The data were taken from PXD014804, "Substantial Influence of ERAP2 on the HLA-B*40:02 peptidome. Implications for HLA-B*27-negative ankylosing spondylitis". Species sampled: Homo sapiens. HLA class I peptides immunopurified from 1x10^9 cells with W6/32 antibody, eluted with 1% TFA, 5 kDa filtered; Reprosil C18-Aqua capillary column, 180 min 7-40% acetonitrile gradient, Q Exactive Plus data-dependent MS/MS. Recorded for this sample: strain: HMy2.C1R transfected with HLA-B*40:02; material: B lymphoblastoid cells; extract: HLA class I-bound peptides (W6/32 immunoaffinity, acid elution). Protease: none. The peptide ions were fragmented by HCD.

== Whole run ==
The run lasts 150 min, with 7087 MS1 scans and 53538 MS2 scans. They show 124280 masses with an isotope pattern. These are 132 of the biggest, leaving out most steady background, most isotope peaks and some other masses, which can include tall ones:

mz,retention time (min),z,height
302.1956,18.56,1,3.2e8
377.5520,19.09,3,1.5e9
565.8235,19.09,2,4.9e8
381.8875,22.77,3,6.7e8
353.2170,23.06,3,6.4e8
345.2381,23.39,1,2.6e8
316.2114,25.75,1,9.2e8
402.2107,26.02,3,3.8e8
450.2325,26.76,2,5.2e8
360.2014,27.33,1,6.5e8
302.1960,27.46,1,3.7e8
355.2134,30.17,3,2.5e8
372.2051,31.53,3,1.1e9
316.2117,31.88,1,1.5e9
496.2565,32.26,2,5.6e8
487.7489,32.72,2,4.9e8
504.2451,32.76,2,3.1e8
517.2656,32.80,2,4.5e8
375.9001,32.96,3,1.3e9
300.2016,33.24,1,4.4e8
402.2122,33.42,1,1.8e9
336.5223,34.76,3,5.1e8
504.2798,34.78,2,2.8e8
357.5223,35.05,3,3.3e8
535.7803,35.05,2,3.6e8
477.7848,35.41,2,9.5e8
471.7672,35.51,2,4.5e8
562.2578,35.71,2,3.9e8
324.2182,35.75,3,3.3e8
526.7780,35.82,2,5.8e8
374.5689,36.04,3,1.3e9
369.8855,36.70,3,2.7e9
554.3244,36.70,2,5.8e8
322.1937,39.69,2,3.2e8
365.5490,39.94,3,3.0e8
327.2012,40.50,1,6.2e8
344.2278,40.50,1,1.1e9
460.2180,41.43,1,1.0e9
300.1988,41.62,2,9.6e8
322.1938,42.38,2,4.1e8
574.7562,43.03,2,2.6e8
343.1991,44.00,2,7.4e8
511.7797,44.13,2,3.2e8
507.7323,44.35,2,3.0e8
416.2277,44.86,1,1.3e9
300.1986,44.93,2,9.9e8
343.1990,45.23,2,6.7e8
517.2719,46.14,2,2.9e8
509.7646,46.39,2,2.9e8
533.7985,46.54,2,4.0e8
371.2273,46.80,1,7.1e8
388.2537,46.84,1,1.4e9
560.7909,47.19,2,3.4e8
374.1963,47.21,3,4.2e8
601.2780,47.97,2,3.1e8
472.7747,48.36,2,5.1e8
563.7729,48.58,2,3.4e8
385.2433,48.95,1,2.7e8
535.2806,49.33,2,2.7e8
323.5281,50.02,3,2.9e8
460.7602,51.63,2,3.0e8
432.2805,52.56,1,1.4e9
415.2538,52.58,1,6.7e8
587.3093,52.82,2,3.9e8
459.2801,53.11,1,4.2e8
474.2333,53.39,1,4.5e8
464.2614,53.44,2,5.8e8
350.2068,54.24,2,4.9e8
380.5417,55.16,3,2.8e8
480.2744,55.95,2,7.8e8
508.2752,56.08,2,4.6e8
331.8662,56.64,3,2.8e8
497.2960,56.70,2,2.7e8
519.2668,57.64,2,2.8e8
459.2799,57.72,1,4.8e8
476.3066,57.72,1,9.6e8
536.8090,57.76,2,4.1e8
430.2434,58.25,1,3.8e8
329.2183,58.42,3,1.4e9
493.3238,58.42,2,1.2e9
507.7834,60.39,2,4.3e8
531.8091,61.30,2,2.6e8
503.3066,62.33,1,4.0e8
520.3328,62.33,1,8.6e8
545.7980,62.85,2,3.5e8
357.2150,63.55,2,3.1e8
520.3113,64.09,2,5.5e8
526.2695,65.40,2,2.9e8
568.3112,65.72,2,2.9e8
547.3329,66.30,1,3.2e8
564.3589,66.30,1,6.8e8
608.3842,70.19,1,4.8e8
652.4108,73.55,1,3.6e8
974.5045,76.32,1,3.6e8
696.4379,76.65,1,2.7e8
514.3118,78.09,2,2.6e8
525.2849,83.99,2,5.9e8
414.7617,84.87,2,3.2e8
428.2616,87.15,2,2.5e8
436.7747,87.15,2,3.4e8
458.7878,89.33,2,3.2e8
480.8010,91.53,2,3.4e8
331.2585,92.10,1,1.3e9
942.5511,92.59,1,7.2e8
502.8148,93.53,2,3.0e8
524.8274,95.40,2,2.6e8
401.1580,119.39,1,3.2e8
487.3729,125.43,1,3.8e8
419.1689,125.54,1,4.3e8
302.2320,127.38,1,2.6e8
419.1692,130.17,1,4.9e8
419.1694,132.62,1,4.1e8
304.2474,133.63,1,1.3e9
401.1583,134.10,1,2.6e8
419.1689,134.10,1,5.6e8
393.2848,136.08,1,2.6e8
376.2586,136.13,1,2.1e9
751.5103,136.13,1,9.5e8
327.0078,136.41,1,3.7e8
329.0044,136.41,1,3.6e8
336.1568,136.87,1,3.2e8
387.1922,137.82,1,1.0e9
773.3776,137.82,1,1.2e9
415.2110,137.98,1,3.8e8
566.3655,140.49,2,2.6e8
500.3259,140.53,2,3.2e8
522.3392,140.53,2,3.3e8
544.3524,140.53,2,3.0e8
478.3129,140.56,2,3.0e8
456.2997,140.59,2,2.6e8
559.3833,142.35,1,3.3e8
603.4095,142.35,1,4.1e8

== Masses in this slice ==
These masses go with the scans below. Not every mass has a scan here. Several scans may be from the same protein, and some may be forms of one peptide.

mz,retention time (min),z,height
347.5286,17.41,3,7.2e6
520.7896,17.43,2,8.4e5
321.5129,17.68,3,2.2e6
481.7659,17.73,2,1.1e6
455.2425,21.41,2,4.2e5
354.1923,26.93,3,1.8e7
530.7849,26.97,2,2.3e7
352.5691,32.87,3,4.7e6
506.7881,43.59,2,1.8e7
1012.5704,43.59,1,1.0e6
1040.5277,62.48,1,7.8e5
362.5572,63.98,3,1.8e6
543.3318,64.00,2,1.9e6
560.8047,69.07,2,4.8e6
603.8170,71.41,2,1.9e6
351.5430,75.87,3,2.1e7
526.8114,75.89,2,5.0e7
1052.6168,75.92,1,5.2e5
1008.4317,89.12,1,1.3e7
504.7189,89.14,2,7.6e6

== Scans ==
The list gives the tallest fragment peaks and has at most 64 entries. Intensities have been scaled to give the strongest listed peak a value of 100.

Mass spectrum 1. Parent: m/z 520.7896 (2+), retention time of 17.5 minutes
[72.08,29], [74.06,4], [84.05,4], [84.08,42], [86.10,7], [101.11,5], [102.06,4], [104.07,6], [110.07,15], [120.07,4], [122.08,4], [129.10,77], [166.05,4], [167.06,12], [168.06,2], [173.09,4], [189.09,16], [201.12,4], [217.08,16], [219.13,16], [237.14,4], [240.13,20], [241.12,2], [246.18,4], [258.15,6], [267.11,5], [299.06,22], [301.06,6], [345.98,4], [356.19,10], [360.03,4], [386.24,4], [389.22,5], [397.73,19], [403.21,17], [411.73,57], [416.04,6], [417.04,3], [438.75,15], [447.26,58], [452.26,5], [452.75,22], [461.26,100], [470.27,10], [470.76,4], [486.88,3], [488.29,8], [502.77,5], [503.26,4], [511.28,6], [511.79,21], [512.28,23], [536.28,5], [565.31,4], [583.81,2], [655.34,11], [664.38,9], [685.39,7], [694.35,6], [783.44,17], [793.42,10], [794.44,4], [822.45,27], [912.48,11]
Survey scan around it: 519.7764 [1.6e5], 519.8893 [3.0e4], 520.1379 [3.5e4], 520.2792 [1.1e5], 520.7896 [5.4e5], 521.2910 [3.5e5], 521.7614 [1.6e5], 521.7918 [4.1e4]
Potential peptides:
- KEKGLEHVT (near certain)
Protein: Transcription and mRNA export factor ENY2 (ENY2, Q9NPA8)
Matched peaks:
461.26 → b8^2
411.73 → b7^2
84.08 → imm. K-NH3
72.08 → imm. V
822.45 → b7
512.28 → precursor-NH3^2
452.75 → b8-NH3^2
511.79 → precursor-H2O^2
240.13 → b2-H2O
783.44 → y7
403.21 → b7-NH3^2
219.13 → y2
110.07 → imm. H
912.48 → y8
655.34 → y6
356.19 → y3
86.10 → imm. L/I
685.39 → b6
258.15 → b2
267.11 → internal EH
101.11 → a1
452.26 → b8-H2O^2
84.05 → imm. E-H2O
386.24 → b3
102.06 → y1-H2O
74.06 → imm. T
201.12 → y2-H2O
237.14 → internal HV
120.07 → y1
241.12 → b2-NH3

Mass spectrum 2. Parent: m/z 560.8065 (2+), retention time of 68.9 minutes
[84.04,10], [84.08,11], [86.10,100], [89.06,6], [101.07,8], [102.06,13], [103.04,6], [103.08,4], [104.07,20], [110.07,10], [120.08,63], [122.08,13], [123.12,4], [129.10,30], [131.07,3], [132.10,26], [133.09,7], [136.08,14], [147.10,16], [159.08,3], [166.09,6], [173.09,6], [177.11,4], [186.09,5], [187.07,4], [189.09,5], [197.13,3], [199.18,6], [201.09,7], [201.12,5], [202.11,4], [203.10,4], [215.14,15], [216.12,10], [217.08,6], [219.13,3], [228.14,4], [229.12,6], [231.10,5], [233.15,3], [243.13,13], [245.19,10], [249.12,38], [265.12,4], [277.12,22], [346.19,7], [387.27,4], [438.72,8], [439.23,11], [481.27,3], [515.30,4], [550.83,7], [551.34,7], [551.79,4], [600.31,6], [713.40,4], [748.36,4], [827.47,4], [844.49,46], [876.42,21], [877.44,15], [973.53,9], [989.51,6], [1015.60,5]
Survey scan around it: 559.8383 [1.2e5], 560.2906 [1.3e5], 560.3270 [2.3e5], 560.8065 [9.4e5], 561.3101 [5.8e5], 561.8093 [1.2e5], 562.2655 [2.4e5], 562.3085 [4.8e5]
Potential peptides:
- FESERVQLL (near certain)
Protein: Progesterone-induced-blocking factor 1 (PIBF1, Q8WXW3)
Matched peaks:
86.10 → imm. L/I
120.08 → imm. F
844.49 → y7
249.12 → a2
132.10 → y1
277.12 → b2
876.42 → b7
102.06 → imm. E
84.04 → imm. E-H2O
245.19 → y2
973.53 → y8
101.07 → imm. Q
438.72 → b7^2
989.51 → b8
217.08 → internal ES
189.09 → internal ES-CO
748.36 → b6
228.14 → internal VQ
827.47 → y7-NH3

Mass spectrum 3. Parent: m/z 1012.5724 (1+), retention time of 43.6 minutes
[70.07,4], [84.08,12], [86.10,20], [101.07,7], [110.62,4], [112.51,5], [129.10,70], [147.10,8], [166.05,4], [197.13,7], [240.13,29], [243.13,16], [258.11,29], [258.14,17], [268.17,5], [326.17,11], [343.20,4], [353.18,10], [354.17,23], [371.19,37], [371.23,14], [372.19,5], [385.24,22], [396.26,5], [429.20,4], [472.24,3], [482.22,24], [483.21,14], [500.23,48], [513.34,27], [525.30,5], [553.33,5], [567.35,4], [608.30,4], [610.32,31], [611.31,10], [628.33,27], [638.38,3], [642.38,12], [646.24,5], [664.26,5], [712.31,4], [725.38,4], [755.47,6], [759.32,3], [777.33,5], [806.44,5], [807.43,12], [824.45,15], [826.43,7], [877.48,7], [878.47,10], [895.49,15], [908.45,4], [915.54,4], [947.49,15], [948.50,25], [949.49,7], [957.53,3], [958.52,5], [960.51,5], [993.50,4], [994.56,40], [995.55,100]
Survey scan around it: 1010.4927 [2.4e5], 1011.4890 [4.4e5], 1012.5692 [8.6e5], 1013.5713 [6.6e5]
Potential peptides:
- QEIEKPVAV (near certain)
Protein: Ribonuclease P protein subunit p30 (RPP30, P78346)
Matched peaks:
995.55 → precursor-NH3
500.23 → b4
994.56 → precursor-H2O
371.19 → b3
610.32 → b5-H2O
240.13 → internal EK-H2O
258.11 → b2
628.33 → b5
513.34 → y5
482.22 → b4-H2O
385.24 → y4
86.10 → imm. L/I
258.14 → internal EK
243.13 → internal EI
895.49 → b8
824.45 → b7
483.21 → b4-NH3
371.23 → internal IEK
642.38 → y6
84.08 → imm. K-NH3
807.43 → b7-NH3
878.47 → b8-NH3
197.13 → internal PV
877.48 → b8-H2O
101.07 → a1
755.47 → y7
396.26 → internal KPVA
268.17 → internal PVA
806.44 → b7-H2O
725.38 → b6
343.20 → a3
70.07 → imm. P
472.24 → a4

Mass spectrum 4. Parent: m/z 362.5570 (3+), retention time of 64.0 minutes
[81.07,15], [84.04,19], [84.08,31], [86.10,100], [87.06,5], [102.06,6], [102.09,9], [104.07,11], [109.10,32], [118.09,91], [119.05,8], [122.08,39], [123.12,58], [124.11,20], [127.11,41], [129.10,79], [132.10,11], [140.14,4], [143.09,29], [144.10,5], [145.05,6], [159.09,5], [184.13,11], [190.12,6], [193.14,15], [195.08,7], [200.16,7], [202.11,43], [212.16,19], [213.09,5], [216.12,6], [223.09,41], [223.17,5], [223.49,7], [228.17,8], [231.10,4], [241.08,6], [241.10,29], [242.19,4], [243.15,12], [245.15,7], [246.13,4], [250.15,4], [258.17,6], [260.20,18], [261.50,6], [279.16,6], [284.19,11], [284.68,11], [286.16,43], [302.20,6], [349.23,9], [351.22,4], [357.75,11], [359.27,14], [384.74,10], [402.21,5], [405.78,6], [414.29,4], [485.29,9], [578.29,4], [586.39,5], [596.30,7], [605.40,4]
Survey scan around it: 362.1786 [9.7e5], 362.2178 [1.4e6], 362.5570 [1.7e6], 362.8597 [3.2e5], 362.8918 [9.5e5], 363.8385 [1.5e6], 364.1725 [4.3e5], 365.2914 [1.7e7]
Potential peptides:
- EEIKNLVKL (near certain)
Protein: M-phase phosphoprotein 9 (MPHOSPH9, Q99550)
Matched peaks:
86.10 → imm. L/I
84.08 → imm. K-NH3
84.04 → imm. E-H2O
260.20 → y2
359.27 → y3
132.10 → y1
357.75 → y6^2
349.23 → y6-NH3^2
596.30 → b5-H2O
241.08 → b2-H2O
102.06 → a1
405.78 → y7-NH3^2
586.39 → y5
87.06 → imm. N
231.10 → a2
242.19 → y2-H2O
414.29 → y7^2

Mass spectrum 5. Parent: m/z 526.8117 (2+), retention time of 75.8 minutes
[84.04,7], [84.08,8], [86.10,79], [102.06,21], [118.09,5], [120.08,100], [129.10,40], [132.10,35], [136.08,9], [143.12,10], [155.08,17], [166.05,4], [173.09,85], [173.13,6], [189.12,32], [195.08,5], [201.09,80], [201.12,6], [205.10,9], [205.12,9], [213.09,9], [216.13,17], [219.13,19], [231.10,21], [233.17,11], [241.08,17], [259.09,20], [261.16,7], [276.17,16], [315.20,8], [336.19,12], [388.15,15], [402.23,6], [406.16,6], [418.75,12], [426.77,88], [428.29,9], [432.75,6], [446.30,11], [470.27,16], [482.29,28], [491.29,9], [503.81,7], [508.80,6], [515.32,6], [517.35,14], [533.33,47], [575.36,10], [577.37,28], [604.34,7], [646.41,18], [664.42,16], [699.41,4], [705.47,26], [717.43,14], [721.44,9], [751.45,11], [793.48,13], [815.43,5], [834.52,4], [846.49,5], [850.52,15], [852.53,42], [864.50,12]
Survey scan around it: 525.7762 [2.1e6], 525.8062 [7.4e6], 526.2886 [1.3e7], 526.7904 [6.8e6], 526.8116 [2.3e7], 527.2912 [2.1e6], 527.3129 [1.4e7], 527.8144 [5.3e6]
Potential peptides:
- AEFKKIFGL (near certain)
Protein: Ligand-dependent nuclear receptor-interacting factor 1 (LRIF1, Q5T3J3)
Matched peaks:
120.08 → imm. F
426.77 → y7^2
173.09 → a2
201.09 → b2
86.10 → imm. L/I
852.53 → y7
132.10 → y1
189.12 → y2
482.29 → y8-H2O^2
577.37 → y5
705.47 → y6
102.06 → imm. E
276.17 → internal FK
717.43 → b6
517.35 → internal FKKI
864.50 → b7
336.19 → y3
233.17 → internal IF-CO
491.29 → y8^2
205.10 → internal FG
84.08 → imm. K-NH3
604.34 → b5
261.16 → internal IF
84.04 → imm. E-H2O
432.75 → b7^2
846.49 → b7-H2O
699.41 → b6-H2O
Likely interfering peptide: EEFLSKVSI, charge 2, m/z 526.29; its peaks: y2 219.13, b2 259.09, b3 406.16, y4 446.30, y5 533.33, y6 646.41, y7 793.48

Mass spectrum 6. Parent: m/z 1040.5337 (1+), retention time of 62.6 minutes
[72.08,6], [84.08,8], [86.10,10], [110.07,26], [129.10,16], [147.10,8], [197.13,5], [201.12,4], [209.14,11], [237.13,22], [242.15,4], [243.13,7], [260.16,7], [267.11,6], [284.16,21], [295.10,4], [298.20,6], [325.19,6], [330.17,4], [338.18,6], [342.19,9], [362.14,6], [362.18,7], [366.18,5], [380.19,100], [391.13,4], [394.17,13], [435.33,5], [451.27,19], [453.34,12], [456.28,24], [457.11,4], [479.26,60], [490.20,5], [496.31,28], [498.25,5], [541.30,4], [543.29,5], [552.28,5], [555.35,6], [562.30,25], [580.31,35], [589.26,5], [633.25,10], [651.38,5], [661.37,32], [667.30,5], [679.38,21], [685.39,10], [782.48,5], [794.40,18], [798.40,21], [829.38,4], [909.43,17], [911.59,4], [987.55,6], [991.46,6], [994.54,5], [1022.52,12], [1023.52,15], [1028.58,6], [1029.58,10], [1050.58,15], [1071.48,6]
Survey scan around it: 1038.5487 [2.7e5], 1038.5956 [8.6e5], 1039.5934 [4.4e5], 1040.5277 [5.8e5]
Potential peptides:
- LEHVTVDDL (very likely)
Protein: Transcription and mRNA export factor ENY2 (ENY2, Q9NPA8)
Matched peaks:
380.19 → b3
479.26 → b4
580.31 → b5
661.37 → b6-H2O
110.07 → imm. H
562.30 → b5-H2O
237.13 → internal HV
798.40 → y7
679.38 → b6
451.27 → a4
794.40 → b7
909.43 → b8
1023.52 → precursor-H2O 13C
1022.52 → precursor-H2O
209.14 → internal HV-CO
86.10 → imm. L/I
243.13 → b2
72.08 → imm. V
267.11 → internal EH
338.18 → internal HVT
366.18 → internal EHV
651.38 → a6
201.12 → internal VT

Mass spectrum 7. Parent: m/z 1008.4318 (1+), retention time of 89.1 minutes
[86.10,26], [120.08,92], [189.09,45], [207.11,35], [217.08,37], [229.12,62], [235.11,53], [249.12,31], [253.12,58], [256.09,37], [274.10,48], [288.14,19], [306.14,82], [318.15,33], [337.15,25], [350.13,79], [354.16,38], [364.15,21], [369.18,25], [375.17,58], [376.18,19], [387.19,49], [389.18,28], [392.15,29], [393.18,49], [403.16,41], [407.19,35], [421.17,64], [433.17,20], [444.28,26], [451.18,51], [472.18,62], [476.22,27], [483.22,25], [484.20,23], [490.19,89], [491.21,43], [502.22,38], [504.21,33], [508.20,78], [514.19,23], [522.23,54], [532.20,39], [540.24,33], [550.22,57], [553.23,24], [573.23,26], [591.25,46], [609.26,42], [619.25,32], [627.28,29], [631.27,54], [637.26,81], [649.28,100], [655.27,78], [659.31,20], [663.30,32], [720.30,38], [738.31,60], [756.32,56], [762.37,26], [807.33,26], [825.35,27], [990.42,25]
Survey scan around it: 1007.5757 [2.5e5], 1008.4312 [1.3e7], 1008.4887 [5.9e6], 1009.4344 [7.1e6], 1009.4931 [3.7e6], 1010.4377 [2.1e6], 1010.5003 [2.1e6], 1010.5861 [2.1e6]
Potential peptides:
- SFDTGFTSF (near certain)
Protein: DnaJ homolog subfamily B member 6 (DNAJB6, O75190)
Matched peaks:
120.08 → imm. F
490.19 → b5-H2O
306.14 → internal TGF
637.26 → b6-H2O
350.13 → b3
655.27 → b6
508.20 → b5
421.17 → internal FDTG
738.31 → b7-H2O
253.12 → y2
756.32 → b7
235.11 → b2
451.18 → b4
393.18 → internal GFTS
274.10 → internal DTG
354.16 → y3
256.09 → internal DTG-H2O
207.11 → a2
407.19 → internal TGFT
540.24 → y5-H2O
627.28 → a6
825.35 → b8-H2O
990.42 → precursor-H2O
483.22 → y4-H2O
364.15 → internal FDT
659.31 → y6
433.17 → b4-H2O
288.14 → internal TGF-H2O

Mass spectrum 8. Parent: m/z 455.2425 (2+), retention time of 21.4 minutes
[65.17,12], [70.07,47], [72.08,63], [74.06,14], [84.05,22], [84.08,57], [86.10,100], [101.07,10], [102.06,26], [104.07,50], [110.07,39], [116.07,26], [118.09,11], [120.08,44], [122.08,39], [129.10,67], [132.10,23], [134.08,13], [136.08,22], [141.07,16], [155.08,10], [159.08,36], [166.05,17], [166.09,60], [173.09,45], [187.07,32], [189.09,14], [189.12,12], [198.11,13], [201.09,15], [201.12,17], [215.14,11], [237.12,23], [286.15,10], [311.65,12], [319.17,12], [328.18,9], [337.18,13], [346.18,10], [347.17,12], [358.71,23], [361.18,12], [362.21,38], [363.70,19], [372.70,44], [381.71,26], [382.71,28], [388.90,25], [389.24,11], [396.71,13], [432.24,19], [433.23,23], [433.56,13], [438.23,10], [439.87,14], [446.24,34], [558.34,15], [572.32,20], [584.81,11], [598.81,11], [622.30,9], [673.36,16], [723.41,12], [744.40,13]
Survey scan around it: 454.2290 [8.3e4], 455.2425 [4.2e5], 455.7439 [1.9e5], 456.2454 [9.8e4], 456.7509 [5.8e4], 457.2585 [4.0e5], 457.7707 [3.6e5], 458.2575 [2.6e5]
Potential peptides:
- GETRKTAF (toss-up)
Protein: Ribonuclease P protein subunit p30 (RPP30, P78346), if the peptide is right
Matched peaks:
166.09 → y1
84.08 → imm. K-NH3
120.08 → imm. F
372.70 → b7^2
362.21 → y6^2
159.08 → a2
446.24 → precursor-H2O^2
187.07 → b2
102.06 → imm. E
237.12 → y2
84.05 → imm. E-H2O
572.32 → b5
363.70 → b7-H2O^2
673.36 → b6
74.06 → imm. T
744.40 → b7
337.18 → b6^2
723.41 → y6
328.18 → b6-H2O^2

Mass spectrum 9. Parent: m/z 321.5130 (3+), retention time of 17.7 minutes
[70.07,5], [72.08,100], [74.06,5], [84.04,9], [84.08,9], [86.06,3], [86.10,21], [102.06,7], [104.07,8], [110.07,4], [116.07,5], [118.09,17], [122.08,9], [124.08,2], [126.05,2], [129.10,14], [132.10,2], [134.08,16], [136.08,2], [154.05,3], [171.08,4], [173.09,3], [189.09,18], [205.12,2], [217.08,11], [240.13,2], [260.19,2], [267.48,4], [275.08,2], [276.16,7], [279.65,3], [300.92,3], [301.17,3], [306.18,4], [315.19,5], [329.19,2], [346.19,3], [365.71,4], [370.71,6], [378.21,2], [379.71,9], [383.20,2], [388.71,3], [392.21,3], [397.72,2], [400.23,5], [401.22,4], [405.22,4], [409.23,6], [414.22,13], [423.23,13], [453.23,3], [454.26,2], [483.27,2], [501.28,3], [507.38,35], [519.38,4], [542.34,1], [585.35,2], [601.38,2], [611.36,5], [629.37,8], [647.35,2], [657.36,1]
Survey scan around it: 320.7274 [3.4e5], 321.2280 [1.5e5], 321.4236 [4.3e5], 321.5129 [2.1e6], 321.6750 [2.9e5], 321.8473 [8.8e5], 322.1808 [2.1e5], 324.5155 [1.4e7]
Potential peptides:
- SEKGRVTSV (near certain)
Protein: Ligand-dependent nuclear receptor-interacting factor 1 (LRIF1, Q5T3J3)
Matched peaks:
72.08 → imm. V
189.09 → a2
118.09 → y1
414.22 → b8-H2O^2
423.23 → b8^2
217.08 → b2
84.08 → imm. K-NH3
379.71 → b7^2
84.04 → imm. E-H2O
629.37 → a6
102.06 → imm. E
370.71 → b7-H2O^2
74.06 → imm. T
279.65 → b5^2
301.17 → y6-NH3^2
173.09 → b3^2
205.12 → y2
329.19 → b6^2
657.36 → b6

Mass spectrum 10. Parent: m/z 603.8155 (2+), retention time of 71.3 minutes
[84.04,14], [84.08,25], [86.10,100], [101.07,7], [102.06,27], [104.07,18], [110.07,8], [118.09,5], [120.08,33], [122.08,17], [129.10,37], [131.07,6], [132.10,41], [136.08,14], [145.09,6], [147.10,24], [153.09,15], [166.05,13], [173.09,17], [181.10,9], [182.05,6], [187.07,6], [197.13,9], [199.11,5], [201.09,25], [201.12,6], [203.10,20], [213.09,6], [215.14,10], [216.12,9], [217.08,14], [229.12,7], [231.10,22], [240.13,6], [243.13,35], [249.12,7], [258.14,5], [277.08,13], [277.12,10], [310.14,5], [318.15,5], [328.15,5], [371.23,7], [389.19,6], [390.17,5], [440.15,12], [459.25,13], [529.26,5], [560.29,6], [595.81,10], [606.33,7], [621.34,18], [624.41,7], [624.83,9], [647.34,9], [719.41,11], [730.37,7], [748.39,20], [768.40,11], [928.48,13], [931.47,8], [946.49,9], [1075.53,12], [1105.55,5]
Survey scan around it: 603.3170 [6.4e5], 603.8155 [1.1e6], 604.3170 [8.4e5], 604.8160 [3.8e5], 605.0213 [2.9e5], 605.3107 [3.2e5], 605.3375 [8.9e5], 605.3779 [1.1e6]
Potential peptides:
- KEIFETPTEI (near certain)
Protein: Calcium/calmodulin-dependent protein kinase type IV (CAMK4, Q16566)
Matched peaks:
86.10 → imm. L/I
132.10 → y1
243.13 → y2-H2O
120.08 → imm. F
102.06 → imm. E
84.08 → imm. K-NH3
748.39 → b6
84.04 → imm. E-H2O
459.25 → y4
928.48 → b8-H2O
1075.53 → b9
946.49 → b8
647.34 → b5
371.23 → b3
730.37 → b6-H2O
240.13 → b2-H2O
560.29 → y5
328.15 → internal ETP
529.26 → b9-H2O^2
310.14 → internal ETP-H2O
258.14 → b2

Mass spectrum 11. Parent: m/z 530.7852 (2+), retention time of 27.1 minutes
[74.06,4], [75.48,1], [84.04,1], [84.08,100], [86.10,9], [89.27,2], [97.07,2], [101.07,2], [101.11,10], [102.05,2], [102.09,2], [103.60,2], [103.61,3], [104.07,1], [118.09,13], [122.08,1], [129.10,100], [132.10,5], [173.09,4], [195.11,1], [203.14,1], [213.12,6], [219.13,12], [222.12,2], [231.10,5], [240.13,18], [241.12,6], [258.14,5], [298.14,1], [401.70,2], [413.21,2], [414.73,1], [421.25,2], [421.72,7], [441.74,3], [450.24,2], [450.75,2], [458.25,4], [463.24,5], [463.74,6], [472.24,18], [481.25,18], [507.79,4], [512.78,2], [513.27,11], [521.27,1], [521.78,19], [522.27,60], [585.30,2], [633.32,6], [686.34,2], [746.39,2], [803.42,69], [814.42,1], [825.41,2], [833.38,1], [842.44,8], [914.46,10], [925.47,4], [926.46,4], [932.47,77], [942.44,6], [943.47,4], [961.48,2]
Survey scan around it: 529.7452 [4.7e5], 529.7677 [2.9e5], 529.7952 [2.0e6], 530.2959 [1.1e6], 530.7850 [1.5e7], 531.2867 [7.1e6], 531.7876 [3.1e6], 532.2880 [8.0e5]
Potential peptides:
- KEGIREETV (near certain)
Protein: Proteasome subunit beta type-1 (PSMB1, P20618)
Matched peaks:
84.08 → imm. K-NH3
932.47 → y8
803.42 → y7
522.27 → precursor-NH3^2
521.78 → precursor-H2O^2
472.24 → b8^2
240.13 → b2-H2O
118.09 → y1
219.13 → y2
914.46 → y8-H2O
101.11 → a1
86.10 → imm. L/I
842.44 → b7
421.72 → b7^2
633.32 → y5
463.74 → b8-NH3^2
241.12 → b2-NH3
258.14 → b2
231.10 → internal ET
463.24 → b8-H2O^2
74.06 → imm. T
925.47 → b8-H2O
926.46 → b8-NH3
413.21 → b7-NH3^2
825.41 → b7-NH3
102.05 → imm. E
298.14 → b3-NH3
84.04 → imm. E-H2O

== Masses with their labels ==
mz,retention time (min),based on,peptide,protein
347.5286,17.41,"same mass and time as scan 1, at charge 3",KEKGLEHVT,ENY2
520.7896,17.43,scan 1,KEKGLEHVT,ENY2
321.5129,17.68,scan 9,SEKGRVTSV,LRIF1
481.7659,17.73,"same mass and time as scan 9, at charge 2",SEKGRVTSV,LRIF1
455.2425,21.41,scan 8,GETRKTAF (uncertain),"RPP30, if the peptide is right"
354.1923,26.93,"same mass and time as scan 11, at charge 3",KEGIREETV,PSMB1
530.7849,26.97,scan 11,KEGIREETV,PSMB1
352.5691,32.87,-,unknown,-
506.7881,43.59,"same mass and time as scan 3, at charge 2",QEIEKPVAV,RPP30
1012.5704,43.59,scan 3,QEIEKPVAV,RPP30
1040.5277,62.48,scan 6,LEHVTVDDL,ENY2
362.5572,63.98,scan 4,EEIKNLVKL,MPHOSPH9
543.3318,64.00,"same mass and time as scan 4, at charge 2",EEIKNLVKL,MPHOSPH9
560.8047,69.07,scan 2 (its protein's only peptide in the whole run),FESERVQLL,PIBF1 (rests on one peptide)
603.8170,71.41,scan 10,KEIFETPTEI,CAMK4
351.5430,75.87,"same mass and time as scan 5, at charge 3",AEFKKIFGL,LRIF1
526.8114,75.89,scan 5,AEFKKIFGL,LRIF1
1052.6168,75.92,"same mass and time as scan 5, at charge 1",AEFKKIFGL,LRIF1
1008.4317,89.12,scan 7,SFDTGFTSF,DNAJB6
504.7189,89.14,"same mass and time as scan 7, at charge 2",SFDTGFTSF,DNAJB6

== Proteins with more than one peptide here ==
- Scans 1 and 6: 2 peptides of Transcription and mRNA export factor ENY2 (ENY2, Q9NPA8). These scans cover residues 55-67 of its 101 residues.
- Scans 5 and 9: 2 peptides of Ligand-dependent nuclear receptor-interacting factor 1 (LRIF1, Q5T3J3). These scans cover residues 115-123 and 568-576 of its 769 residues.